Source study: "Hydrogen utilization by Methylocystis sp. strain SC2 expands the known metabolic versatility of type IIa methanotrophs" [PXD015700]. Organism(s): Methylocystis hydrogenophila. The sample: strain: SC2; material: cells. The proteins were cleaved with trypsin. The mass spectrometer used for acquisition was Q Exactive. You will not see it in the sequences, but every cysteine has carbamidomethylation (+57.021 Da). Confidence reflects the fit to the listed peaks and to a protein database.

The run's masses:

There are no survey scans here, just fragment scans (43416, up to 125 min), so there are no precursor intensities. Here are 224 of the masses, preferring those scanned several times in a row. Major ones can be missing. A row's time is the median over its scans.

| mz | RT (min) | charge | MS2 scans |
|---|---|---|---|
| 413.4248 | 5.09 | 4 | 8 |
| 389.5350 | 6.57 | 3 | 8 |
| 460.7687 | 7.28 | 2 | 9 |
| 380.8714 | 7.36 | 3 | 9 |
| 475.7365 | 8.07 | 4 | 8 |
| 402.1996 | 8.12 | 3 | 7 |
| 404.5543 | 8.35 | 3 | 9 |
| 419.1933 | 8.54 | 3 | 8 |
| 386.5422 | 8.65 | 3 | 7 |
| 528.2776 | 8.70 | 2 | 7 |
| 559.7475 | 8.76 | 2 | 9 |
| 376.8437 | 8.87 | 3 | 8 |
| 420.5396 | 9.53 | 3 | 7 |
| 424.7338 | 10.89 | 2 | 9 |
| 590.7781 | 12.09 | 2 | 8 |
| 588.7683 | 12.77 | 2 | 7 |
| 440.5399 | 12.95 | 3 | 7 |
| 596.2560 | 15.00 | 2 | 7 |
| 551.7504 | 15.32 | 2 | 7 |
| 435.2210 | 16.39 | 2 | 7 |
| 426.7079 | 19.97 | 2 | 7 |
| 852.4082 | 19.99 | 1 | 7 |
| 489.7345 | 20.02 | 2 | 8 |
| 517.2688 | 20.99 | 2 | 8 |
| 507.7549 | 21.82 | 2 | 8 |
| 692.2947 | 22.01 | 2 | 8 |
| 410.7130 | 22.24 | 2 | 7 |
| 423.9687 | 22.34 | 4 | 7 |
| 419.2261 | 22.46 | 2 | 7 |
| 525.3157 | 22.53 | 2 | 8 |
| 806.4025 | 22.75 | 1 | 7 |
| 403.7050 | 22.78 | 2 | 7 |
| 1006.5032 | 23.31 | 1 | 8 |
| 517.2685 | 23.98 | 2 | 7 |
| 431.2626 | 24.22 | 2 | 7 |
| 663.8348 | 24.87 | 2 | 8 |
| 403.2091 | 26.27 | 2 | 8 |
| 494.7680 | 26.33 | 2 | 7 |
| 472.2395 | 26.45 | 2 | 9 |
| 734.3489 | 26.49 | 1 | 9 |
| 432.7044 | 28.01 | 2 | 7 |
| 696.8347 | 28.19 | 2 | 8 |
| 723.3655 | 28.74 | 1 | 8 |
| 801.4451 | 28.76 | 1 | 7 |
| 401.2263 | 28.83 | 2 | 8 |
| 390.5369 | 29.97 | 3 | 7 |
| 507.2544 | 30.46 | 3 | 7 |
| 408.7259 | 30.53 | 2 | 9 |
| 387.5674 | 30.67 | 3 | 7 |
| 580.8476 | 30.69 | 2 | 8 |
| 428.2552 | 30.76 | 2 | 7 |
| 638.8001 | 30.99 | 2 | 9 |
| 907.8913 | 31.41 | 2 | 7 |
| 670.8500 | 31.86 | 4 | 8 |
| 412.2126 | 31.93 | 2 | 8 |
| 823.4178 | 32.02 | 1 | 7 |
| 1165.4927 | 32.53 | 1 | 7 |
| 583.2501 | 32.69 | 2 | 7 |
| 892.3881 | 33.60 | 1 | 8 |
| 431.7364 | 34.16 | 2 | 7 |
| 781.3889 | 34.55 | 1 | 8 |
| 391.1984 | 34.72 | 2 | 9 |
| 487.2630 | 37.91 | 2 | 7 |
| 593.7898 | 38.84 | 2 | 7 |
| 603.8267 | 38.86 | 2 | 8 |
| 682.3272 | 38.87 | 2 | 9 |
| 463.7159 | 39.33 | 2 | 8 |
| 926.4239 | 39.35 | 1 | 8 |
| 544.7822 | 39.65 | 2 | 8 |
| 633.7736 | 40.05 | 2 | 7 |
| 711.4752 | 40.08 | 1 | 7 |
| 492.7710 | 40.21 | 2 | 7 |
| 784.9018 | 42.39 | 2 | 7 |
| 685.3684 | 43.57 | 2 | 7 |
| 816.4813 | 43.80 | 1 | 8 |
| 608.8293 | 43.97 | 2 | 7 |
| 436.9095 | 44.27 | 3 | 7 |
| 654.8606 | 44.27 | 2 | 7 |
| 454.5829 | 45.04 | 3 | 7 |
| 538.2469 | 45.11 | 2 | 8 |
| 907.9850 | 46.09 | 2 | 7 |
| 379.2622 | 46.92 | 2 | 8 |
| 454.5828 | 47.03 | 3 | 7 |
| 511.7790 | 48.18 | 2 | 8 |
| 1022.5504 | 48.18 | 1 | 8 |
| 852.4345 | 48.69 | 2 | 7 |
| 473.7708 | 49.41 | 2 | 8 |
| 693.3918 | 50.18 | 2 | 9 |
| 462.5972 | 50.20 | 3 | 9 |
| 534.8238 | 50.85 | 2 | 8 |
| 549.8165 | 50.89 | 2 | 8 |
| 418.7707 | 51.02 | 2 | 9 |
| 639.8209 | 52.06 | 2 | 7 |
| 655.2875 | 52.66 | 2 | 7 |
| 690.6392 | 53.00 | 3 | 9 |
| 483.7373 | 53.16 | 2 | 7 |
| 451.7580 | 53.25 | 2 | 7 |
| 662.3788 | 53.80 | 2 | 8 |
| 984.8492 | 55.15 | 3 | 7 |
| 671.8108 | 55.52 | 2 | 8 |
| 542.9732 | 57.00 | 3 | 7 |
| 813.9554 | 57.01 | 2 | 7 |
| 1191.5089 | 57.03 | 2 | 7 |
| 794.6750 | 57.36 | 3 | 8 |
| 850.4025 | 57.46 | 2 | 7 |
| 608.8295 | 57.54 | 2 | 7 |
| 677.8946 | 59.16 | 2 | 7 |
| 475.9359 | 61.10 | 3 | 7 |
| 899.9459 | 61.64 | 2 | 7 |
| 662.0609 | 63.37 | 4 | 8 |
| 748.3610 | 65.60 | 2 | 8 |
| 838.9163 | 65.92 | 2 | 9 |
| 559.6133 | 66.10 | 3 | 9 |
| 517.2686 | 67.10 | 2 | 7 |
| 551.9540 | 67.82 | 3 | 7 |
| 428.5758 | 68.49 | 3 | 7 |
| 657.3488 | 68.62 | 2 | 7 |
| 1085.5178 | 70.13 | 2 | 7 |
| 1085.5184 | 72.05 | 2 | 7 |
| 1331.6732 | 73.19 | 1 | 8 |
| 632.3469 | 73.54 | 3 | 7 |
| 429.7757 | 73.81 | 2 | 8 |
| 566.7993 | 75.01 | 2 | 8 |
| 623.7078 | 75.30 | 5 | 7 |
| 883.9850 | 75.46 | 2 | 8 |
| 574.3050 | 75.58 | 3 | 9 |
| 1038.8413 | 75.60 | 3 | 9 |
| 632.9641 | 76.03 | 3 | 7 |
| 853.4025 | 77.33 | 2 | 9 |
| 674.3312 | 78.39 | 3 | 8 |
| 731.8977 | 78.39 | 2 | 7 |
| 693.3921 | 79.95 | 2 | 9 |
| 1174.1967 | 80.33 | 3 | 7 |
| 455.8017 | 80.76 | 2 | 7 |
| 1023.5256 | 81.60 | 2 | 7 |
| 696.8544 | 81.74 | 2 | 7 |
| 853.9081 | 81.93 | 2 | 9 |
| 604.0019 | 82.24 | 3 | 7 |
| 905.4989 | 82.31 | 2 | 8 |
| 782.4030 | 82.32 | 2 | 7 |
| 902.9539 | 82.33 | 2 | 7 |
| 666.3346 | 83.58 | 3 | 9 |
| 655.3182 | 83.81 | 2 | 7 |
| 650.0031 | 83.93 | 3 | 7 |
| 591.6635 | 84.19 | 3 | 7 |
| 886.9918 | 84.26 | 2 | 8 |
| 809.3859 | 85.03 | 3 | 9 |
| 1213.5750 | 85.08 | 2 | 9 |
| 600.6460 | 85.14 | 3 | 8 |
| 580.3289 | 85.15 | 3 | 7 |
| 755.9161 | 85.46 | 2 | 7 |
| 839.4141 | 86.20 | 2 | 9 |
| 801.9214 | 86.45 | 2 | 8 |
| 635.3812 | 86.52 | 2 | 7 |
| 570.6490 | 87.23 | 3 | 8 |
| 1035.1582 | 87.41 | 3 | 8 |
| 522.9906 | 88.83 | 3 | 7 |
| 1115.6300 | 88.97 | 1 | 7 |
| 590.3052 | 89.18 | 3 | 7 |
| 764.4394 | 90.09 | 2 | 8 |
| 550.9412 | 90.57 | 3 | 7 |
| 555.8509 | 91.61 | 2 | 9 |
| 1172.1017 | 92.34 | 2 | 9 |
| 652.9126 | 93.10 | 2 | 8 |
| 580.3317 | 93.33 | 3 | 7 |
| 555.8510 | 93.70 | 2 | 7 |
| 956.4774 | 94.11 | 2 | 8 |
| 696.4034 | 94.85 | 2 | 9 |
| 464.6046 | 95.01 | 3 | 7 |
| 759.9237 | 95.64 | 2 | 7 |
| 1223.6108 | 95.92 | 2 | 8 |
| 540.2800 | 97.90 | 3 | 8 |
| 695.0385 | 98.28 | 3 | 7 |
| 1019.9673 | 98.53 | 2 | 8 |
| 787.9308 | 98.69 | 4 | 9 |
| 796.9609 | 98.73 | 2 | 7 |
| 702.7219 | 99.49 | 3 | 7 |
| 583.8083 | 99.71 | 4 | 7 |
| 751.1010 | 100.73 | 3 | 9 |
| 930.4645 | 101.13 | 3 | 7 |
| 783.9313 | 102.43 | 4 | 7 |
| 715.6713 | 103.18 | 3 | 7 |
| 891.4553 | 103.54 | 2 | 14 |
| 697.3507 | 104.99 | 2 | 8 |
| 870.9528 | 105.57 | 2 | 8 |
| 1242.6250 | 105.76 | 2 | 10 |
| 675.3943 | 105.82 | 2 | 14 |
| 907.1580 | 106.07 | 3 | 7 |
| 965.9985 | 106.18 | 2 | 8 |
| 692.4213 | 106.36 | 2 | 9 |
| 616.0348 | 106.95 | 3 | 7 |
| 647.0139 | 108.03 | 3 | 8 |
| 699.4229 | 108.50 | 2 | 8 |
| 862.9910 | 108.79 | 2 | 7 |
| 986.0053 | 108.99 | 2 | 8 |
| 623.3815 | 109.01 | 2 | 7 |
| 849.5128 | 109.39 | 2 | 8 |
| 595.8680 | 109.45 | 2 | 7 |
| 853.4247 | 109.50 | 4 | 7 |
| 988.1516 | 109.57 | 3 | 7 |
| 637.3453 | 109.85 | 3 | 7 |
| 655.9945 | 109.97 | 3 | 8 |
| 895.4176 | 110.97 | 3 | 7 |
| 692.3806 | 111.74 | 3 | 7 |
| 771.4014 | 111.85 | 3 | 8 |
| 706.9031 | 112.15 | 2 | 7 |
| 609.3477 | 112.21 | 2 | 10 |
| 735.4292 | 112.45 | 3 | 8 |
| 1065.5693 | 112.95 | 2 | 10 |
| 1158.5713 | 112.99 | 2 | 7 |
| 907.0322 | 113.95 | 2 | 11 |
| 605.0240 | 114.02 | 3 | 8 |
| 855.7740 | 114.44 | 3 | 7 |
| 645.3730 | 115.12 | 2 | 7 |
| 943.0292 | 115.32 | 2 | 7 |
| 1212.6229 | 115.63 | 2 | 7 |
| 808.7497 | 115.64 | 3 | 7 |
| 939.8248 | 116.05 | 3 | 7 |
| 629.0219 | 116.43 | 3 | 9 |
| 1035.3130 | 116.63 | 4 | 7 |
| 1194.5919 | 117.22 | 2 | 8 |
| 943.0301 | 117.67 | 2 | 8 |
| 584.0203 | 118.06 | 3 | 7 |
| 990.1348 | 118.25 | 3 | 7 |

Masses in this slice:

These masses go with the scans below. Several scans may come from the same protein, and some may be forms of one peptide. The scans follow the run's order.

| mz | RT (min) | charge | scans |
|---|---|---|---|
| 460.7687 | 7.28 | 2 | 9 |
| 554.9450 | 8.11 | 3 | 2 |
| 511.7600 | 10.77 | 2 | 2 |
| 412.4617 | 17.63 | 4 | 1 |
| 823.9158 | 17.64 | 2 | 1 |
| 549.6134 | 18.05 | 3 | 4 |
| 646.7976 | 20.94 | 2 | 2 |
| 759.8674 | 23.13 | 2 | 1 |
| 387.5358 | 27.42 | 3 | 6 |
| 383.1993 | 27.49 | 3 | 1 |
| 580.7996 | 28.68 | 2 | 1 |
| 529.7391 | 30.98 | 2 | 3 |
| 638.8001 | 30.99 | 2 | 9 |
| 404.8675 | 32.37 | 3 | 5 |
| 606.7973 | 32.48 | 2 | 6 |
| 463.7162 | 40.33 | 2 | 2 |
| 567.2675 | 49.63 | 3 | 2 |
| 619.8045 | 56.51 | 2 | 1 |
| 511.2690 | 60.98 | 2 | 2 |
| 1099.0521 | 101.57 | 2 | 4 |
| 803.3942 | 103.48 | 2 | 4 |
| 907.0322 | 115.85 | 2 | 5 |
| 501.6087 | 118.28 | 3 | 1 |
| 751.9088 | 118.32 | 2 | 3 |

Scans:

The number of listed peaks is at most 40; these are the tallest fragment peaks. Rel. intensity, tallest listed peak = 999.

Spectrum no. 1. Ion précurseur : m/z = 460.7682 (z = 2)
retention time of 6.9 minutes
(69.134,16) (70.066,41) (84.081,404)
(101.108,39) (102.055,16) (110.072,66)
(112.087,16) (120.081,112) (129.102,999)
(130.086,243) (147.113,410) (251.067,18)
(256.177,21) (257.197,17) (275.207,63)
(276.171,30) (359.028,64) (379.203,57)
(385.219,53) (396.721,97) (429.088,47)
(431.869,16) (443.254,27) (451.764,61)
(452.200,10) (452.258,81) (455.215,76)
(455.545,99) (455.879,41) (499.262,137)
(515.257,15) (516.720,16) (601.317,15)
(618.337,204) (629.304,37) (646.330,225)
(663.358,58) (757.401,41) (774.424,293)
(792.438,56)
Annotated peaks: 147.113 -> y1 | 275.207 -> y2 | 256.177 -> b2 | 385.219 -> b3 | 499.262 -> b4 | 646.330 -> b5 | 774.424 -> b6 | 129.102 -> y1-H2O | 130.086 -> y1-NH3 | 257.197 -> y2-H2O | 629.304 -> b5-NH3 | 757.401 -> b6-NH3 | 379.203 -> b6-NH3^2 | 618.337 -> a5 | 451.764 -> parent-H2O^2 | 452.258 -> parent-NH3^2 | 276.171 -> int FK | 84.081 -> K-NH3 immonium | 101.108 -> K immonium | 102.055 -> E immonium | 112.087 -> R-NH3 immonium | 120.081 -> F immonium
Possible identities:
* RVENFKK | 0.99

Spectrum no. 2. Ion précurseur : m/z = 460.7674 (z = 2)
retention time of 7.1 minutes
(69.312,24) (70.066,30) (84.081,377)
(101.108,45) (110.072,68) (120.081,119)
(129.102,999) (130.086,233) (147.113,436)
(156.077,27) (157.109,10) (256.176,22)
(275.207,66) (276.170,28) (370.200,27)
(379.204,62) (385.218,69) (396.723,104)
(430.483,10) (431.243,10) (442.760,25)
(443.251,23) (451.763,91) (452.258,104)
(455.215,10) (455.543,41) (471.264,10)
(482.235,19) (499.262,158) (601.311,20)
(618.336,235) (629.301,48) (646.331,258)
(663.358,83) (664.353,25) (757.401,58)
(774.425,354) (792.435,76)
The same precursor as scan 1 and at about the same time. Shared peaks include scan 1's b2, b3, b4, b5, b6, y1 and y2.
Annotated peaks: 147.113 -> y1 | 275.207 -> y2 | 256.176 -> b2 | 385.218 -> b3 | 499.262 -> b4 | 646.331 -> b5 | 774.425 -> b6 | 129.102 -> y1-H2O | 130.086 -> y1-NH3 | 482.235 -> b4-NH3 | 629.301 -> b5-NH3 | 757.401 -> b6-NH3 | 379.204 -> b6-NH3^2 | 471.264 -> a4 | 618.336 -> a5 | 451.763 -> parent-H2O^2 | 452.258 -> parent-NH3^2 | 276.170 -> int FK | 84.081 -> K-NH3 immonium | 101.108 -> K immonium | 120.081 -> F immonium
Possible identities:
* RVENFKK | 0.99

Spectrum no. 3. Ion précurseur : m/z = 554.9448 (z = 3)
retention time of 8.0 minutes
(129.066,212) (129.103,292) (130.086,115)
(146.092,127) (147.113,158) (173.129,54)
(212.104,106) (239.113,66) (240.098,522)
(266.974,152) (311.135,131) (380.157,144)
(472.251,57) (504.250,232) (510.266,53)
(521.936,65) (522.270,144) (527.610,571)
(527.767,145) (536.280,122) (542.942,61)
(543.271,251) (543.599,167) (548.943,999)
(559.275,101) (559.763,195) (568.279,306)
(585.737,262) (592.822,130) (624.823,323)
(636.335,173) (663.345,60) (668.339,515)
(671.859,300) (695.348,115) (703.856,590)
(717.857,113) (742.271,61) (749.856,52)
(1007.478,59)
Annotated peaks: 147.113 -> y1 | 504.250 -> y8^2 | 568.279 -> y9^2 | 624.823 -> y10^2 | 668.339 -> y11^2 | 703.856 -> y12^2 | 129.103 -> y1-H2O | 130.086 -> y1-NH3 | 472.251 -> y8-CH4SO^2 | 536.280 -> y9-CH4SO^2 | 559.275 -> y9-H2O^2 | 559.763 -> y9-NH3^2 | 592.822 -> y10-CH4SO^2 | 636.335 -> y11-CH4SO^2 | 671.859 -> y12-CH4SO^2 | 239.113 -> b2-H2O | 240.098 -> b2-NH3 | 311.135 -> b3-NH3 | 510.266 -> b5-H2O | 695.348 -> b7-H2O | 749.856 -> b13-H2O^2 | 548.943 -> parent-H2O^3
Possible identities:
* QQASIQGM(ox)EERNKK | 0.90

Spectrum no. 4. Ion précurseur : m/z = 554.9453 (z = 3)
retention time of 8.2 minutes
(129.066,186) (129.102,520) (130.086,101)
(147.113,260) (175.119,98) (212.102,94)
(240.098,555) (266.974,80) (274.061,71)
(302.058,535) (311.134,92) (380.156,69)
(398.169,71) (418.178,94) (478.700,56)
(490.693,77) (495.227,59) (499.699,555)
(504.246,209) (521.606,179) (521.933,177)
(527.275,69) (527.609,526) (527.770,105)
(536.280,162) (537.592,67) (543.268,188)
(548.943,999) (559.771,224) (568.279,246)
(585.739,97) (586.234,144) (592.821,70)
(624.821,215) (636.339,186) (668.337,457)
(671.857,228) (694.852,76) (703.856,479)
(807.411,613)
The same precursor as scan 3 and at about the same time. The peaks in common include that scan's y1, y8^2, y9^2, y10^2, y11^2 and y12^2.
Annotated peaks: 147.113 -> y1 | 504.246 -> y8^2 | 568.279 -> y9^2 | 624.821 -> y10^2 | 668.337 -> y11^2 | 703.856 -> y12^2 | 129.102 -> y1-H2O | 130.086 -> y1-NH3 | 536.280 -> y9-CH4SO^2 | 559.771 -> y9-NH3^2 | 592.821 -> y10-CH4SO^2 | 636.339 -> y11-CH4SO^2 | 671.857 -> y12-CH4SO^2 | 694.852 -> y12-H2O^2 | 240.098 -> b2-NH3 | 311.134 -> b3-NH3 | 398.169 -> b4-NH3 | 548.943 -> parent-H2O^3
Possible identities:
* QQASIQGM(ox)EERNKK | 0.90

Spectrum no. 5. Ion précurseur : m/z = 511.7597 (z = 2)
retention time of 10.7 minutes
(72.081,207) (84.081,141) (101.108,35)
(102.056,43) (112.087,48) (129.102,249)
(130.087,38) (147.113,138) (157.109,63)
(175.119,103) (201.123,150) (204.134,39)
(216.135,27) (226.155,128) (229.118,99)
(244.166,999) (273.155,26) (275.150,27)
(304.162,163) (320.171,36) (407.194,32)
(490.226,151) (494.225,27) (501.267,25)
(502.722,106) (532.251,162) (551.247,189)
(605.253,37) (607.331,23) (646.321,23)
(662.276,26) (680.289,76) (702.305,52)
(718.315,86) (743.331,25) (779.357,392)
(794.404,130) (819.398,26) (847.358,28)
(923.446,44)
Annotated peaks: 147.113 -> y1 | 244.166 -> y2 | 794.404 -> y7 | 923.446 -> y8 | 229.118 -> b2 | 501.267 -> b5 | 779.357 -> b7 | 129.102 -> y1-H2O | 130.087 -> y1-NH3 | 226.155 -> y2-H2O | 646.321 -> b6-H2O | 201.123 -> a2 | 216.135 -> int SK | 273.155 -> int GSK | 407.194 -> int KYD | 494.225 -> int SKYD | 72.081 -> V immonium | 84.081 -> K-NH3 immonium | 101.108 -> K immonium | 102.056 -> E immonium
Possible identities:
* VEGSKYDPK | 0.99

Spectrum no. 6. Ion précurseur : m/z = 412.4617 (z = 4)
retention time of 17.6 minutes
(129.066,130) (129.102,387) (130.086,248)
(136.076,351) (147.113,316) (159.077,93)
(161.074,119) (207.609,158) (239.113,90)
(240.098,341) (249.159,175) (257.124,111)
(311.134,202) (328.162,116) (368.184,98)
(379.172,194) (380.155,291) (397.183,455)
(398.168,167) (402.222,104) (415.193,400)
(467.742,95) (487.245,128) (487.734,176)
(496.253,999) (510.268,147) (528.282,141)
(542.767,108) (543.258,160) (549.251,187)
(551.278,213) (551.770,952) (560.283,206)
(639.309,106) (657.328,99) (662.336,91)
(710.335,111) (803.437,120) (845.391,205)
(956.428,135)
Relative to scan 3, this peptide measures about 15.99 Da lighter. Recurring here: that scan's y1. Moved by the same mass, divided by the ion's charge: scan 3's y8^2 to 496.253, y9^2 to 560.283.
Annotated peaks: 147.113 -> y1 | 803.437 -> y6 | 402.222 -> y6^2 | 467.742 -> y7^2 | 496.253 -> y8^2 | 560.283 -> y9^2 | 257.124 -> b2 | 328.162 -> b3 | 415.193 -> b4 | 528.282 -> b5 | 129.102 -> y1-H2O | 130.086 -> y1-NH3 | 487.245 -> y8-H2O^2 | 551.278 -> y9-H2O^2 | 551.770 -> y9-NH3^2 | 239.113 -> b2-H2O | 240.098 -> b2-NH3 | 311.134 -> b3-NH3 | 397.183 -> b4-H2O | 398.168 -> b4-NH3 | 510.268 -> b5-H2O | 639.309 -> b6-NH3 | 159.077 -> int AS
Possible identities:
* QQASIQGMEERNKK | 0.99

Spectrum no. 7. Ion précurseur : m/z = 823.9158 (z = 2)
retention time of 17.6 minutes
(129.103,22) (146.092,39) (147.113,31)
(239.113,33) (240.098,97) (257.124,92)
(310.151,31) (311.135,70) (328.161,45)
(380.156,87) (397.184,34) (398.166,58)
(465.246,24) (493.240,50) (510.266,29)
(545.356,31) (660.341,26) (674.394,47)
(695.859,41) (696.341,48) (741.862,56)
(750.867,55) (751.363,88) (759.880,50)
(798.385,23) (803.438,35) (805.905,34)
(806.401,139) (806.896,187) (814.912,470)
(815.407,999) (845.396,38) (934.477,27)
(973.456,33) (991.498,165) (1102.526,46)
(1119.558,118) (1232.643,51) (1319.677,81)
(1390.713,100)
The same neutral mass as scan 6, in a different charge state and at about the same time. Recurring here: that scan's b2, b3, y1 and y6.
Annotated peaks: 147.113 -> y1 | 545.356 -> y4 | 674.394 -> y5 | 803.438 -> y6 | 934.477 -> y7 | 991.498 -> y8 | 1119.558 -> y9 | 1232.643 -> y10 | 1319.677 -> y11 | 660.341 -> y11^2 | 1390.713 -> y12 | 695.859 -> y12^2 | 257.124 -> b2 | 328.161 -> b3 | 750.867 -> b13^2 | 129.103 -> y1-H2O | 1102.526 -> y9-NH3 | 239.113 -> b2-H2O | 240.098 -> b2-NH3 | 310.151 -> b3-H2O | 311.135 -> b3-NH3 | 397.184 -> b4-H2O | 398.166 -> b4-NH3 | 510.266 -> b5-H2O | 741.862 -> b13-H2O^2 | 814.912 -> parent-H2O^2 | 815.407 -> parent-NH3^2 | 751.363 -> b13^2 iso1
Possible identities:
* QQASIQGMEERNKK | 0.99

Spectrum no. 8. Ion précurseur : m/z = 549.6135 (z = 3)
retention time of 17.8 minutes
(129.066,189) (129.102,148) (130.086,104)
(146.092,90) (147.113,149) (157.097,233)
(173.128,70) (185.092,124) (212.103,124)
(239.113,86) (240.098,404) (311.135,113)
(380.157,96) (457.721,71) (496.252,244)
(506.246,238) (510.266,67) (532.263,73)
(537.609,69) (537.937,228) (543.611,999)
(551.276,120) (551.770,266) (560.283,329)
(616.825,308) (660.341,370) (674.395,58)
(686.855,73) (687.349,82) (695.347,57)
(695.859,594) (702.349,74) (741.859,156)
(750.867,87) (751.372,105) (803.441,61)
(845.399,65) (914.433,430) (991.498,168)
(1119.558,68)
The same neutral mass as scan 6, at another charge and at about the same time. Shared peaks include that scan's y1, y6, y8^2 and y9^2.
Annotated peaks: 147.113 -> y1 | 674.395 -> y5 | 803.441 -> y6 | 991.498 -> y8 | 496.252 -> y8^2 | 1119.558 -> y9 | 560.283 -> y9^2 | 616.825 -> y10^2 | 660.341 -> y11^2 | 695.859 -> y12^2 | 750.867 -> b13^2 | 129.102 -> y1-H2O | 130.086 -> y1-NH3 | 551.276 -> y9-H2O^2 | 551.770 -> y9-NH3^2 | 686.855 -> y12-H2O^2 | 687.349 -> y12-NH3^2 | 751.372 -> y13-NH3^2 | 239.113 -> b2-H2O | 240.098 -> b2-NH3 | 311.135 -> b3-NH3 | 510.266 -> b5-H2O | 695.347 -> b7-H2O | 741.859 -> b13-H2O^2 | 543.611 -> parent-H2O^3
Possible identities:
* QQASIQGMEERNKK | 0.99

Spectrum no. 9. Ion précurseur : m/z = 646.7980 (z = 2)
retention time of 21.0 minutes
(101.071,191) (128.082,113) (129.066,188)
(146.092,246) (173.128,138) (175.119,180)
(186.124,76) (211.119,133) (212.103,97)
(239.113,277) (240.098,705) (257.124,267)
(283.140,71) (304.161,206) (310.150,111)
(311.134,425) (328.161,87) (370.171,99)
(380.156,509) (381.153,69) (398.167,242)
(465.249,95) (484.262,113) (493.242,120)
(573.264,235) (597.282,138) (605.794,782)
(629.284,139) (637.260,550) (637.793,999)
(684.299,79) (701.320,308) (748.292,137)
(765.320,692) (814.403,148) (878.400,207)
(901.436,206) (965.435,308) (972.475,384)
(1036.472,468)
Against scan 7, the neutral mass is about 354.24 Da lighter. Recurring here: that scan's b2 and b3. Shifted by that mass: that scan's y8 to 637.260 (y5 here), y9 to 765.320 (y6 here), y10 to 878.400 (y7 here), y11 to 965.435 (y8 here), y12 to 1036.472 (y9 here).
Annotated peaks: 175.119 -> y1 | 304.161 -> y2 | 637.260 -> y5 | 765.320 -> y6 | 878.400 -> y7 | 965.435 -> y8 | 1036.472 -> y9 | 257.124 -> b2 | 328.161 -> b3 | 573.264 -> y5-CH4SO | 701.320 -> y6-CH4SO | 748.292 -> y6-NH3 | 814.403 -> y7-CH4SO | 901.436 -> y8-CH4SO | 972.475 -> y9-CH4SO | 239.113 -> b2-H2O | 240.098 -> b2-NH3 | 310.150 -> b3-H2O | 311.134 -> b3-NH3 | 398.167 -> b4-NH3 | 101.071 -> a1 | 637.793 -> parent-H2O^2
Possible identities:
* QQASIQGM(ox)EER | 0.99

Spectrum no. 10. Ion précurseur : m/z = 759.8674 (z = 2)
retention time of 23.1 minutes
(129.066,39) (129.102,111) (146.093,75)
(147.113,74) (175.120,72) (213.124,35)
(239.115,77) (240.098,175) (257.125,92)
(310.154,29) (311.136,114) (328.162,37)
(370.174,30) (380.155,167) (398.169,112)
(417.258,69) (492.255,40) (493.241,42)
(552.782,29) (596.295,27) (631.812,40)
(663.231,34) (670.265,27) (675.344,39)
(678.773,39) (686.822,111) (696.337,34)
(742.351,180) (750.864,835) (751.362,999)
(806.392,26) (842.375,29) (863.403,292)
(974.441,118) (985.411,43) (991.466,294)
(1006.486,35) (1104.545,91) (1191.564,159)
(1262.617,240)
Against scan 7, the neutral mass is about 128.10 Da lighter. Recurring here: scan 7's b2, b3 and y1. Shifted by that mass, divided by the ion's charge: scan 7's b13^2 to 686.822 (b12^2 here), y4 to 417.258 (y3 here), y6 to 675.344 (y5 here), y7 to 806.392 (y6 here), y8 to 863.403 (y7 here).
Annotated peaks: 147.113 -> y1 | 417.258 -> y3 | 675.344 -> y5 | 806.392 -> y6 | 863.403 -> y7 | 991.466 -> y8 | 1104.545 -> y9 | 552.782 -> y9^2 | 596.295 -> y10^2 | 1262.617 -> y11 | 631.812 -> y11^2 | 257.125 -> b2 | 328.162 -> b3 | 686.822 -> b12^2 | 129.102 -> y1-H2O | 974.441 -> y8-NH3 | 239.115 -> b2-H2O | 240.098 -> b2-NH3 | 310.154 -> b3-H2O | 311.136 -> b3-NH3 | 398.169 -> b4-NH3 | 696.337 -> b7-NH3 | 750.864 -> parent-H2O^2 | 751.362 -> parent-NH3^2
Possible identities:
* QQASIQGMEERNK | 0.99

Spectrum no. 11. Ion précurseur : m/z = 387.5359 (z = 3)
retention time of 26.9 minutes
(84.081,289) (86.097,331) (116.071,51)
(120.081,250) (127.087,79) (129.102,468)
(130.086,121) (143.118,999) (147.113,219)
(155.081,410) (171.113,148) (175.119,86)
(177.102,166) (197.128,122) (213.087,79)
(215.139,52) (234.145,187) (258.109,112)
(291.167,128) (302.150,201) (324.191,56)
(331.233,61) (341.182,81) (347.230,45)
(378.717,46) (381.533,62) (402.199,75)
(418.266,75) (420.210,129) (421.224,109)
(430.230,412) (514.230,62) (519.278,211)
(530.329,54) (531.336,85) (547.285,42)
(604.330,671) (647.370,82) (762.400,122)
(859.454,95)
Annotated peaks: 147.113 -> y1 | 234.145 -> y2 | 291.167 -> y3 | 420.210 -> y4 | 519.278 -> y5 | 647.370 -> y6 | 324.191 -> y6^2 | 762.400 -> y7 | 859.454 -> y8 | 430.230 -> y8^2 | 155.081 -> b2 | 302.150 -> b3 | 514.230 -> b5 | 129.102 -> y1-H2O | 130.086 -> y1-NH3 | 402.199 -> y4-H2O | 421.224 -> y8-H2O^2 | 127.087 -> a2 | 381.533 -> parent-H2O^3 | 213.087 -> int PD | 341.182 -> int PDK | 84.081 -> K-NH3 immonium | 120.081 -> F immonium
Possible identities:
* PGFPDKVEGSK | 0.99

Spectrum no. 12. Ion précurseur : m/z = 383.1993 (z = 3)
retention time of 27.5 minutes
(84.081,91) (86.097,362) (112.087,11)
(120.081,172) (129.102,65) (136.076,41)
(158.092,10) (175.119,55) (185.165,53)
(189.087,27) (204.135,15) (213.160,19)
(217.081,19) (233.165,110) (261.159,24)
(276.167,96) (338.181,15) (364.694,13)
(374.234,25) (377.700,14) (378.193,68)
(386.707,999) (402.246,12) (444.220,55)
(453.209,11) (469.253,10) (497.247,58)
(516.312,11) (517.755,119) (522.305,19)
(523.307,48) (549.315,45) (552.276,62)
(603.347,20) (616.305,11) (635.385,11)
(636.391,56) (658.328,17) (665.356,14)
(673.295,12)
Annotated peaks: 175.119 -> y1 | 276.167 -> y2 | 338.181 -> y6^2 | 386.707 -> y7^2 | 444.220 -> y8^2 | 517.755 -> y9^2 | 261.159 -> b2 | 158.092 -> y1-NH3 | 658.328 -> y6-NH3 | 377.700 -> y7-H2O^2 | 378.193 -> y7-NH3^2 | 233.165 -> a2 | 497.247 -> int PGRGE | 86.097 -> L/I immonium | 112.087 -> R-NH3 immonium | 120.081 -> F immonium
Possible identities:
* LFDPGRGETR | 0.95

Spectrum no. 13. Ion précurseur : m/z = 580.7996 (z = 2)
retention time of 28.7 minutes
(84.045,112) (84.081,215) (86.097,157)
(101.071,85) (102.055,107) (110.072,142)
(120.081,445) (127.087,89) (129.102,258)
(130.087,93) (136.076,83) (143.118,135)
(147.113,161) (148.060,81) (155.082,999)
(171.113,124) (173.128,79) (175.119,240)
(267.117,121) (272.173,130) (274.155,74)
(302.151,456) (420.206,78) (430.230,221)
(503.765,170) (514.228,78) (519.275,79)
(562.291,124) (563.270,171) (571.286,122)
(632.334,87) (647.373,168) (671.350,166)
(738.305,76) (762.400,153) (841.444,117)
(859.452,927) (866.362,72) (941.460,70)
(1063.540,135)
The same neutral mass as scan 11, in a different charge state, but 2 min later. Shared peaks include that scan's b5, y1, y4, y5, y6, y7, y8 and y8^2.
Annotated peaks: 147.113 -> y1 | 420.206 -> y4 | 519.275 -> y5 | 647.373 -> y6 | 762.400 -> y7 | 859.452 -> y8 | 430.230 -> y8^2 | 503.765 -> y9^2 | 1063.540 -> y10 | 155.082 -> b2 | 302.151 -> b3 | 514.228 -> b5 | 129.102 -> y1-H2O | 130.087 -> y1-NH3 | 841.444 -> y8-H2O | 127.087 -> a2 | 274.155 -> a3 | 84.045 -> E-H2O immonium | 84.081 -> K-NH3 immonium | 102.055 -> E immonium | 120.081 -> F immonium
Possible identities:
* PGFPDKVEGSK | 0.99

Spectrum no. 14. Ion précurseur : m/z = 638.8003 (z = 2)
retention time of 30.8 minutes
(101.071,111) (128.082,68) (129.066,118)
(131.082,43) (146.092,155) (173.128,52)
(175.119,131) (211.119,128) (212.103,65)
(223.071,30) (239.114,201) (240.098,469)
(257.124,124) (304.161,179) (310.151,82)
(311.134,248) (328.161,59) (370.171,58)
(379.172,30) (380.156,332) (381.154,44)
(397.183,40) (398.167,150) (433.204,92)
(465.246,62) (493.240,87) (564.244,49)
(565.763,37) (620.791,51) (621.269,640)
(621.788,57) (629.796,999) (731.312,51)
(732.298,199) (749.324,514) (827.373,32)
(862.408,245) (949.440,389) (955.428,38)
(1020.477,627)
Against scan 9, the neutral mass is about 16.00 Da lighter. Recurring here: scan 9's b2, b3, y1 and y2. Shifted by that mass: scan 9's y5 to 621.269, y6 to 749.324, y7 to 862.408, y8 to 949.440, y9 to 1020.477.
Annotated peaks: 175.119 -> y1 | 304.161 -> y2 | 433.204 -> y3 | 564.244 -> y4 | 621.269 -> y5 | 311.134 -> y5^2 | 749.324 -> y6 | 862.408 -> y7 | 949.440 -> y8 | 1020.477 -> y9 | 257.124 -> b2 | 328.161 -> b3 | 731.312 -> y6-H2O | 732.298 -> y6-NH3 | 565.763 -> y10-H2O^2 | 239.114 -> b2-H2O | 240.098 -> b2-NH3 | 310.151 -> b3-H2O | 397.183 -> b4-H2O | 398.167 -> b4-NH3 | 827.373 -> b8-NH3 | 955.428 -> b9-H2O | 101.071 -> a1 | 629.796 -> parent-H2O^2
Possible identities:
* QQASIQGMEER | 0.99

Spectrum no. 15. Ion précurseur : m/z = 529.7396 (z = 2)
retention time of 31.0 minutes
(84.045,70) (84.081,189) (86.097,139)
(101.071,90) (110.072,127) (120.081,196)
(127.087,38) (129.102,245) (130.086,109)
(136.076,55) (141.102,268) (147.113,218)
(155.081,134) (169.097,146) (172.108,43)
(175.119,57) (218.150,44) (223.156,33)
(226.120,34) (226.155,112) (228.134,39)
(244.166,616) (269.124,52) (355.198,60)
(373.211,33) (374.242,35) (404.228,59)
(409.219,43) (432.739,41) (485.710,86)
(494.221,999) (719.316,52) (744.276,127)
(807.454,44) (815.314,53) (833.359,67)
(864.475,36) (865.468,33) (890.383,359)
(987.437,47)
Annotated peaks: 147.113 -> y1 | 244.166 -> y2 | 373.211 -> y3 | 719.316 -> y5 | 833.359 -> y6 | 890.383 -> y7 | 987.437 -> y8 | 494.221 -> y8^2 | 169.097 -> b2 | 226.120 -> b3 | 815.314 -> b7 | 129.102 -> y1-H2O | 130.086 -> y1-NH3 | 226.155 -> y2-H2O | 355.198 -> y3-H2O | 485.710 -> y8-NH3^2 | 141.102 -> a2 | 127.087 -> int PG-CO | 155.081 -> int PG | 269.124 -> int PGN | 744.276 -> int PGNCWE | 84.045 -> E-H2O immonium | 84.081 -> K-NH3 immonium
Possible identities:
* APGNCWEPK | 0.99

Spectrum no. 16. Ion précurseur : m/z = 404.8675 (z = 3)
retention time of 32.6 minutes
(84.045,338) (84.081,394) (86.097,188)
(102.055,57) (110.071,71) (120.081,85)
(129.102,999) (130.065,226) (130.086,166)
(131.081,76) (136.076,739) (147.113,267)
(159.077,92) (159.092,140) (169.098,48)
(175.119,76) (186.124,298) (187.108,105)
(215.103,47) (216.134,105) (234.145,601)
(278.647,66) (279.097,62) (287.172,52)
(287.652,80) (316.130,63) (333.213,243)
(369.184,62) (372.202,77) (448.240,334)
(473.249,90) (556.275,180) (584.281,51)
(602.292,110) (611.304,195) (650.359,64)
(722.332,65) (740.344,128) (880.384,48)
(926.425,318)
Annotated peaks: 147.113 -> y1 | 234.145 -> y2 | 333.213 -> y3 | 448.240 -> y4 | 611.304 -> y5 | 740.344 -> y6 | 926.425 -> y7 | 556.275 -> y9^2 | 159.077 -> b2 | 287.172 -> b3 | 473.249 -> b4 | 602.292 -> b5 | 880.384 -> b7 | 129.102 -> y1-H2O | 130.086 -> y1-NH3 | 216.134 -> y2-H2O | 722.332 -> y6-H2O | 584.281 -> b5-H2O | 131.081 -> a2 | 169.098 -> int VS-H2O | 186.124 -> int GK | 187.108 -> int VS | 215.103 -> int DV | 279.097 -> int YD | 316.130 -> int WE | 372.202 -> int GKW | 84.045 -> E-H2O immonium | 84.081 -> K-NH3 immonium | 102.055 -> E immonium | 136.076 -> Y immonium | 159.092 -> W immonium
Possible identities:
* TGKWEYDVSK | 0.99

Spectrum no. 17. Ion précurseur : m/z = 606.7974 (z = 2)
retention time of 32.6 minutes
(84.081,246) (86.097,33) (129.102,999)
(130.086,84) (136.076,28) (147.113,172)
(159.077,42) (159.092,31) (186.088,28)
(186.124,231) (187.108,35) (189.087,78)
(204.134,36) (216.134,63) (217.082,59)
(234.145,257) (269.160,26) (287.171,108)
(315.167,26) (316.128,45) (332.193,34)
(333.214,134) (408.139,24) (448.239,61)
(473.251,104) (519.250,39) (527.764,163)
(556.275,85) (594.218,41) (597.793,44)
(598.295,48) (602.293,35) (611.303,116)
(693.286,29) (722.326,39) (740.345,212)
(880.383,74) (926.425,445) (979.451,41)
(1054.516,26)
Same neutral mass as scan 16, in a different charge state and at about the same time. Shared peaks include scan 16's y1, y2, y3, y4, y5, y6, y7 and y9^2.
Annotated peaks: 147.113 -> y1 | 234.145 -> y2 | 333.214 -> y3 | 448.239 -> y4 | 611.303 -> y5 | 740.345 -> y6 | 926.425 -> y7 | 1054.516 -> y8 | 527.764 -> y8^2 | 556.275 -> y9^2 | 159.077 -> b2 | 287.171 -> b3 | 473.251 -> b4 | 602.293 -> b5 | 880.383 -> b7 | 979.451 -> b8 | 129.102 -> y1-H2O | 130.086 -> y1-NH3 | 216.134 -> y2-H2O | 519.250 -> y8-NH3^2 | 269.160 -> b3-H2O | 597.793 -> parent-H2O^2 | 186.124 -> int GK | 187.108 -> int VS | 316.128 -> int WE | 408.139 -> int EYD | 594.218 -> int WEYD | 84.081 -> K-NH3 immonium | 136.076 -> Y immonium | 159.092 -> W immonium | 598.295 -> parent-H2O^2 iso1
Possible identities:
* TGKWEYDVSK | 0.99

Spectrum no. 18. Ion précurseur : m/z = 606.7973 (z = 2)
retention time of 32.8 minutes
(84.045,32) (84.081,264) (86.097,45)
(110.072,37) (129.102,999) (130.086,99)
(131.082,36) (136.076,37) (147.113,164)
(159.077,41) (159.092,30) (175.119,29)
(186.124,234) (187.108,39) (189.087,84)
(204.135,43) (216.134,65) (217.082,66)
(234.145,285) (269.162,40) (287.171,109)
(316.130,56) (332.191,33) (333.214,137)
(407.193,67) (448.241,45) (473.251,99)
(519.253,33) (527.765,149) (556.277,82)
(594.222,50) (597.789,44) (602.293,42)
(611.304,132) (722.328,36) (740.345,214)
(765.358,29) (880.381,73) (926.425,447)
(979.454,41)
The same precursor as scan 17 and at about the same time. The peaks in common include that scan's y2, y3, y4, y5, y6, y7, y8^2 and y9^2.
Annotated peaks: 147.113 -> y1 | 234.145 -> y2 | 333.214 -> y3 | 448.241 -> y4 | 611.304 -> y5 | 740.345 -> y6 | 926.425 -> y7 | 527.765 -> y8^2 | 556.277 -> y9^2 | 159.077 -> b2 | 287.171 -> b3 | 473.251 -> b4 | 602.293 -> b5 | 765.358 -> b6 | 880.381 -> b7 | 979.454 -> b8 | 129.102 -> y1-H2O | 130.086 -> y1-NH3 | 216.134 -> y2-H2O | 519.253 -> y8-NH3^2 | 269.162 -> b3-H2O | 131.082 -> a2 | 597.789 -> parent-H2O^2 | 186.124 -> int GK | 187.108 -> int VS | 316.130 -> int WE | 594.222 -> int WEYD | 84.045 -> E-H2O immonium | 84.081 -> K-NH3 immonium | 136.076 -> Y immonium | 159.092 -> W immonium
Possible identities:
* TGKWEYDVSK | 0.99

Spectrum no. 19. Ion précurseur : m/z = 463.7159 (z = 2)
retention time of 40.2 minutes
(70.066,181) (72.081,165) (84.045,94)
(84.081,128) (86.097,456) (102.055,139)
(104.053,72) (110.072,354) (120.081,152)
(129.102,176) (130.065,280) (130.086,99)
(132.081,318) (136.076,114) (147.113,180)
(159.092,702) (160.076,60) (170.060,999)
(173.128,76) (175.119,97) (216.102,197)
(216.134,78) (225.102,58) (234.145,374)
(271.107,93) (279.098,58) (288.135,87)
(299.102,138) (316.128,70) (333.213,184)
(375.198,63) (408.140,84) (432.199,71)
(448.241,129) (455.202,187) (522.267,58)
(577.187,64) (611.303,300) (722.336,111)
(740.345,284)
Relative to scan 18, this peptide measures about 286.16 Da lighter. Recurring here: that scan's y1, y2, y3, y4, y5 and y6. Shifted by that mass: that scan's b5 to 316.128 (b2 here).
Annotated peaks: 147.113 -> y1 | 234.145 -> y2 | 333.213 -> y3 | 448.241 -> y4 | 611.303 -> y5 | 740.345 -> y6 | 316.128 -> b2 | 129.102 -> y1-H2O | 130.086 -> y1-NH3 | 216.134 -> y2-H2O | 722.336 -> y6-H2O | 288.135 -> a2 | 455.202 -> parent-NH3^2 | 279.098 -> int YD | 408.140 -> int EYD | 72.081 -> V immonium | 84.045 -> E-H2O immonium | 84.081 -> K-NH3 immonium | 102.055 -> E immonium | 136.076 -> Y immonium | 159.092 -> W immonium
Possible identities:
* WEYDVSK | 0.99

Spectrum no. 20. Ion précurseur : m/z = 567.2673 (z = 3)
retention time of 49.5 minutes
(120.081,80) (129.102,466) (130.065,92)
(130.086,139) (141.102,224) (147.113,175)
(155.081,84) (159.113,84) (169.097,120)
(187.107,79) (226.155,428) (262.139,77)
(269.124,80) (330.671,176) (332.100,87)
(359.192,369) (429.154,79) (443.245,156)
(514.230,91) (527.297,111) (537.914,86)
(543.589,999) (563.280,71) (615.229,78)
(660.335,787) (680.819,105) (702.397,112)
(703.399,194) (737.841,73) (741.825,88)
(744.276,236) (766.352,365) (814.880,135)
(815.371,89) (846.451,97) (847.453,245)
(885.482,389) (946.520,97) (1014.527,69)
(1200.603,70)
Relative to scan 15, the neutral mass is about 641.32 Da heavier. Recurring here: that scan's b2 and y1. Moved by the same mass, divided by the ion's charge: scan 15's y2 to 885.482 (y8 here), y3 to 1014.527 (y9 here), y8^2 to 814.880 (y14^2 here).
Annotated peaks: 147.113 -> y1 | 262.139 -> y2 | 359.192 -> y3 | 563.280 -> y5 | 660.335 -> y6 | 330.671 -> y6^2 | 885.482 -> y8 | 443.245 -> y8^2 | 1014.527 -> y9 | 1200.603 -> y10 | 680.819 -> y11^2 | 737.841 -> y12^2 | 766.352 -> y13^2 | 814.880 -> y14^2 | 543.589 -> y14^3 | 169.097 -> b2 | 129.102 -> y1-H2O | 130.086 -> y1-NH3 | 141.102 -> a2 | 155.081 -> int PG | 226.155 -> int PK | 269.124 -> int PGN | 332.100 -> int GNC | 429.154 -> int PGNC | 514.230 -> int PGFPD | 527.297 -> int PKPGF | 744.276 -> int PGNCWE | 120.081 -> F immonium
Possible identities:
* APGNCWEPKPGFPDK | 0.99

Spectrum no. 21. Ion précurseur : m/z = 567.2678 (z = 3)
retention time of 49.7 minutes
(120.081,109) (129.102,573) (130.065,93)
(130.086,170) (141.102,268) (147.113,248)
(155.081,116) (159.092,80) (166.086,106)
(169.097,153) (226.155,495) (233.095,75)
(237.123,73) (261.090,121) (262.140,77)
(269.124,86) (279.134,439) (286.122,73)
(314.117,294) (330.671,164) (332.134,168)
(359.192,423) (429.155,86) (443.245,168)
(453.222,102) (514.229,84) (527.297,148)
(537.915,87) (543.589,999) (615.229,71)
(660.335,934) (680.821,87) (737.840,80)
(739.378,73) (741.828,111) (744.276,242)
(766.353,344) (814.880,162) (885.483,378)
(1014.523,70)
Same precursor as scan 20 and at about the same time. Recurring here: scan 20's y8, y8^2, y9, y11^2, y12^2, y13^2, y14^2 and y14^3.
Annotated peaks: 147.113 -> y1 | 262.140 -> y2 | 359.192 -> y3 | 660.335 -> y6 | 330.671 -> y6^2 | 885.483 -> y8 | 443.245 -> y8^2 | 1014.523 -> y9 | 680.821 -> y11^2 | 737.840 -> y12^2 | 766.353 -> y13^2 | 814.880 -> y14^2 | 543.589 -> y14^3 | 169.097 -> b2 | 129.102 -> y1-H2O | 130.086 -> y1-NH3 | 141.102 -> a2 | 155.081 -> int PG | 226.155 -> int PK | 269.124 -> int PGN | 429.155 -> int PGNC | 514.229 -> int PGFPD | 527.297 -> int PKPGF | 744.276 -> int PGNCWE | 120.081 -> F immonium | 159.092 -> W immonium
Possible identities:
* APGNCWEPKPGFPDK | 0.99

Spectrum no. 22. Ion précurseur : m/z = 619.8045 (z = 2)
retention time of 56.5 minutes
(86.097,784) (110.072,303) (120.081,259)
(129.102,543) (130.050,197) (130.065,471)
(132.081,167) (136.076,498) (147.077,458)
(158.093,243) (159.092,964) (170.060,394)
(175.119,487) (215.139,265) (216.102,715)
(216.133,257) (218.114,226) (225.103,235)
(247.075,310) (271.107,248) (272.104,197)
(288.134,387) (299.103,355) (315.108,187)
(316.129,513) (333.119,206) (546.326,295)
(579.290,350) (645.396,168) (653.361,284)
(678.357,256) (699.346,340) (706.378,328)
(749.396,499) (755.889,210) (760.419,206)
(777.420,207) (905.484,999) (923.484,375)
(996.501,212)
Relative to scan 19, this peptide measures about 312.18 Da heavier. Shared peaks include scan 19's b2. Moved by the same mass: scan 19's y2 to 546.326 (y5 here), y3 to 645.396 (y6 here), y4 to 760.419 (y7 here), y5 to 923.484 (y8 here).
Annotated peaks: 147.077 -> y1 | 218.114 -> y2 | 546.326 -> y5 | 645.396 -> y6 | 760.419 -> y7 | 923.484 -> y8 | 316.129 -> b2 | 130.050 -> y1-NH3 | 288.134 -> a2 | 216.133 -> int SK | 86.097 -> L/I immonium | 136.076 -> Y immonium | 159.092 -> W immonium
Possible identities:
* WEYDVSKIAQ | 0.99

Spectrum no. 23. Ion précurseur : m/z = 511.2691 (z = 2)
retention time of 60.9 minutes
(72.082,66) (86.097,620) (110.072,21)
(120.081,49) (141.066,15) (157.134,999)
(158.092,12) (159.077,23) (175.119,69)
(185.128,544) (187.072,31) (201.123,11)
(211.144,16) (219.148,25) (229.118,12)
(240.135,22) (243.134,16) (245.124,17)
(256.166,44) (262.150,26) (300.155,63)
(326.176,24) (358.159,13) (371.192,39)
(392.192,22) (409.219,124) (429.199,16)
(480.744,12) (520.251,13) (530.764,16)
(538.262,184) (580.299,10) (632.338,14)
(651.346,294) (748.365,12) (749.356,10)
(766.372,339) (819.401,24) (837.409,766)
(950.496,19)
Annotated peaks: 175.119 -> y1 | 262.150 -> y2 | 409.219 -> y3 | 538.262 -> y4 | 651.346 -> y5 | 326.176 -> y5^2 | 766.372 -> y6 | 837.409 -> y7 | 950.496 -> y8 | 185.128 -> b2 | 256.166 -> b3 | 371.192 -> b4 | 158.092 -> y1-NH3 | 245.124 -> y2-NH3 | 392.192 -> y3-NH3 | 520.251 -> y4-H2O | 748.365 -> y6-H2O | 819.401 -> y7-H2O | 157.134 -> a2 | 159.077 -> int AD-CO | 187.072 -> int AD | 201.123 -> int DL-CO | 229.118 -> int DL | 243.134 -> int LE | 300.155 -> int LAD | 358.159 -> int DLE | 429.199 -> int ADLE | 86.097 -> L/I immonium | 120.081 -> F immonium
Possible identities:
* ALADLEFSR | 0.99

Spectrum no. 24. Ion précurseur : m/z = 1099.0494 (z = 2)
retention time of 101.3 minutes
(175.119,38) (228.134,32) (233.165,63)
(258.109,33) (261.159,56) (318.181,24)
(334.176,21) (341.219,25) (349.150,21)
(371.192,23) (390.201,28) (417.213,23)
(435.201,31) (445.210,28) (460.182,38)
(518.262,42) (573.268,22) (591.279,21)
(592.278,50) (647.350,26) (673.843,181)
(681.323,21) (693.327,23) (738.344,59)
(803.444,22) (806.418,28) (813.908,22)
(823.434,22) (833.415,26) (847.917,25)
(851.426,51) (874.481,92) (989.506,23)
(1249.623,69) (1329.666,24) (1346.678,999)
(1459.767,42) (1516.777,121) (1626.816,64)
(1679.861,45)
Annotated peaks: 175.119 -> y1 | 435.201 -> y3 | 647.350 -> y5 | 803.444 -> y7 | 874.481 -> y8 | 989.506 -> y9 | 1249.623 -> y11 | 1346.678 -> y12 | 673.843 -> y12^2 | 1459.767 -> y13 | 1516.777 -> y14 | 1679.861 -> y15 | 261.159 -> b2 | 390.201 -> b3 | 518.262 -> b4 | 681.323 -> b5 | 738.344 -> b6 | 851.426 -> b7 | 833.415 -> b7-H2O | 233.165 -> a2 | 823.434 -> a7 | 228.134 -> int AGV | 258.109 -> int EQ | 334.176 -> int YGL | 341.219 -> int AGVL | 349.150 -> int QYG | 371.192 -> int IEQ
Possible identities:
* FIEQYGLPPYDAGVLVMER | 0.99

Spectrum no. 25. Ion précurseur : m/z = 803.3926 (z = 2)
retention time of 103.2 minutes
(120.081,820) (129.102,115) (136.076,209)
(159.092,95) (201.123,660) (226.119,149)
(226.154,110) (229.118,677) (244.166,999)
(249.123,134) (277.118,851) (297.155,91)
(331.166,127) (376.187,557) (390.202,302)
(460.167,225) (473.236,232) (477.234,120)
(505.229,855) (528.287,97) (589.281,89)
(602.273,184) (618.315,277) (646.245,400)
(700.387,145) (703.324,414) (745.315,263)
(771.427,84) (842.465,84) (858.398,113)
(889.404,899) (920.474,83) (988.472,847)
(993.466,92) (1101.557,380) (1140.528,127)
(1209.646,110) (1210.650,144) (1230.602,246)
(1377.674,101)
Annotated peaks: 244.166 -> y2 | 473.236 -> y5 | 602.273 -> y6 | 703.324 -> y7 | 889.404 -> y8 | 988.472 -> y9 | 1101.557 -> y10 | 1230.602 -> y11 | 1377.674 -> y12 | 229.118 -> b2 | 376.187 -> b3 | 505.229 -> b4 | 618.315 -> b5 | 129.102 -> y1-H2O | 226.154 -> y2-H2O | 201.123 -> a2 | 477.234 -> a4 | 249.123 -> int FE-CO | 277.118 -> int FE | 390.202 -> int LFE | 120.081 -> F immonium | 159.092 -> W immonium
Possible identities:
* DLFEIVWTEGGDPK | 0.99

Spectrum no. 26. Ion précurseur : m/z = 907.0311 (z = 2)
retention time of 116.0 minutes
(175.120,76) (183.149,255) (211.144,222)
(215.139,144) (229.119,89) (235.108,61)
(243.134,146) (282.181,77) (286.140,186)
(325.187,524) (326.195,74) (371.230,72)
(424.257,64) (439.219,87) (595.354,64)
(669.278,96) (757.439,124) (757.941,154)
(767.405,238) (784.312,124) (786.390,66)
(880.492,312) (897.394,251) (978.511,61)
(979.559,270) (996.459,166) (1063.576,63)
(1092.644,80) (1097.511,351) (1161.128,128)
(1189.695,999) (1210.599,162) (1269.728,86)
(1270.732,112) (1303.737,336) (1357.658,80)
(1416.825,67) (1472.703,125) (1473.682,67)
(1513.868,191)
Annotated peaks: none
Possible identities: no peptide assigned

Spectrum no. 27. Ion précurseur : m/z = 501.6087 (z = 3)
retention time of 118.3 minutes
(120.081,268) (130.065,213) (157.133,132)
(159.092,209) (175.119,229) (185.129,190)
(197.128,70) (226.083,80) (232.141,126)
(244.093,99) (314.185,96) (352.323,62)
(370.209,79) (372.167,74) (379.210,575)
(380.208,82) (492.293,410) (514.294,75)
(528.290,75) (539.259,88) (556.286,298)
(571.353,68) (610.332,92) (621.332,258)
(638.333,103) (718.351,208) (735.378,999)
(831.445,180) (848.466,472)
Annotated peaks: 175.119 -> y1 | 232.141 -> y2 | 379.210 -> y3 | 492.293 -> y4 | 621.332 -> y5 | 735.378 -> y6 | 848.466 -> y7 | 185.129 -> b2 | 370.209 -> b4 | 556.286 -> b5 | 718.351 -> y6-NH3 | 831.445 -> y7-NH3 | 539.259 -> b5-NH3 | 638.333 -> b6-NH3 | 157.133 -> a2 | 528.290 -> a5 | 226.083 -> int NE-H2O | 244.093 -> int NE | 372.167 -> int ANW | 120.081 -> F immonium | 159.092 -> W immonium
Possible identities:
* LAANWVINELFGR | 0.99

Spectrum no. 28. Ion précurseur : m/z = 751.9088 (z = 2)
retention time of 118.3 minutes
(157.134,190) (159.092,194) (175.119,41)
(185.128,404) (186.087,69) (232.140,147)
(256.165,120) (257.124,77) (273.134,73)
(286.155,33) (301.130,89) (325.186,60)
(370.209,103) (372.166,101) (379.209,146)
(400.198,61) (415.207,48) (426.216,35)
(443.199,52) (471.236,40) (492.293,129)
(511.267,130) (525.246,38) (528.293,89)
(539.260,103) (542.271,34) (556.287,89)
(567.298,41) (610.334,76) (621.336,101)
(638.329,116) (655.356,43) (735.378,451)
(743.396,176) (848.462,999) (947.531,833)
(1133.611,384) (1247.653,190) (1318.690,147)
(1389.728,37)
Same neutral mass as scan 27, at another charge and at about the same time. Shared peaks include that scan's b5, y1, y2, y3, y4, y5, y6 and y7.
Annotated peaks: 175.119 -> y1 | 232.140 -> y2 | 379.209 -> y3 | 492.293 -> y4 | 621.336 -> y5 | 735.378 -> y6 | 848.462 -> y7 | 947.531 -> y8 | 1133.611 -> y9 | 1247.653 -> y10 | 1318.690 -> y11 | 1389.728 -> y12 | 185.128 -> b2 | 256.165 -> b3 | 370.209 -> b4 | 556.287 -> b5 | 655.356 -> b6 | 539.260 -> b5-NH3 | 638.329 -> b6-NH3 | 157.134 -> a2 | 528.293 -> a5 | 743.396 -> parent-NH3^2 | 186.087 -> int AN | 257.124 -> int AAN | 273.134 -> int NW-CO | 286.155 -> int WV | 301.130 -> int NW | 372.166 -> int ANW | 400.198 -> int NWV | 471.236 -> int ANWV | 159.092 -> W immonium
Possible identities:
* LAANWVINELFGR | 0.99

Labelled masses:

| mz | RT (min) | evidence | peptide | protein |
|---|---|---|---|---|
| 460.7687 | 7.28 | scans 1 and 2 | RVENFKK | Methanol dehydrogenase [cytochrome c] subunit 2 (A0A9W6LUL7) |
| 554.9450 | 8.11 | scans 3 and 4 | QQASIQGM(ox)EERNKK | Methanol dehydrogenase [cytochrome c] subunit 2 (A0A9W6LUL7) |
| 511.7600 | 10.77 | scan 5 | VEGSKYDPK | Methanol dehydrogenase [cytochrome c] subunit 2 (A0A9W6LUL7) |
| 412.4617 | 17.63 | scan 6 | QQASIQGMEERNKK | Methanol dehydrogenase [cytochrome c] subunit 2 (A0A9W6LUL7) |
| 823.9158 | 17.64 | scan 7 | QQASIQGMEERNKK | Methanol dehydrogenase [cytochrome c] subunit 2 (A0A9W6LUL7) |
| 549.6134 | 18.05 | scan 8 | QQASIQGMEERNKK | Methanol dehydrogenase [cytochrome c] subunit 2 (A0A9W6LUL7) |
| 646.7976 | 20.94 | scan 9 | QQASIQGM(ox)EER | Methanol dehydrogenase [cytochrome c] subunit 2 (A0A9W6LUL7) |
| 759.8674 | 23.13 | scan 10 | QQASIQGMEERNK | Methanol dehydrogenase [cytochrome c] subunit 2 (A0A9W6LUL7) |
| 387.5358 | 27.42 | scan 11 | PGFPDKVEGSK | Methanol dehydrogenase [cytochrome c] subunit 2 (A0A9W6LUL7) |
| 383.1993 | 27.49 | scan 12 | LFDPGRGETR | gatB |
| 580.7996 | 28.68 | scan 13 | PGFPDKVEGSK | Methanol dehydrogenase [cytochrome c] subunit 2 (A0A9W6LUL7) |
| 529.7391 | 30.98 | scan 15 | APGNCWEPK | Methanol dehydrogenase [cytochrome c] subunit 2 (A0A9W6LUL7) |
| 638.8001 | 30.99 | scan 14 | QQASIQGMEER | Methanol dehydrogenase [cytochrome c] subunit 2 (A0A9W6LUL7) |
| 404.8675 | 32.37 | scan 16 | TGKWEYDVSK | Methanol dehydrogenase [cytochrome c] subunit 2 (A0A9W6LUL7) |
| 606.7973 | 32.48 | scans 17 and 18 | TGKWEYDVSK | Methanol dehydrogenase [cytochrome c] subunit 2 (A0A9W6LUL7) |
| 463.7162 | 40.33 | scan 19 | WEYDVSK | Methanol dehydrogenase [cytochrome c] subunit 2 (A0A9W6LUL7) |
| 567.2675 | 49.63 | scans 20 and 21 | APGNCWEPKPGFPDK | Methanol dehydrogenase [cytochrome c] subunit 2 (A0A9W6LUL7) |
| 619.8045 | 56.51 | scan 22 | WEYDVSKIAQ | Methanol dehydrogenase [cytochrome c] subunit 2 (A0A9W6LUL7) |
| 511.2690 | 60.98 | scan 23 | ALADLEFSR | rplV |
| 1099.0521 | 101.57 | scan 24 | FIEQYGLPPYDAGVLVMER | gatB |
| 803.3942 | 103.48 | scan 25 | DLFEIVWTEGGDPK | gatB |
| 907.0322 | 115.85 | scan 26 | unlabelled | - |
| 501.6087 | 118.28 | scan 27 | LAANWVINELFGR | gatB |
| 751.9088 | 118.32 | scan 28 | LAANWVINELFGR | gatB |

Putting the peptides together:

- Scans 1, 2, 3, 4, 5, 6, 7, 8, 9, 10, 11, 13, 14, 15, 16, 17, 18, 19, 20, 21 and 22: 11 peptides of Methanol dehydrogenase [cytochrome c] subunit 2 (LMG27198_46110, A0A9W6LUL7, Methylocystis echinoides). These scans cover residues 31-54 and 63-96 of its 96 residues.
- Scans 12, 24, 25, 27 and 28: 4 peptides of Aspartyl/glutamyl-tRNA(Asn/Gln) amidotransferase subunit B (gatB, A0A3G8M496, Methylocystis rosea). These scans cover residues 264-273, 320-338, 355-367 and 404-417 of its 489 residues.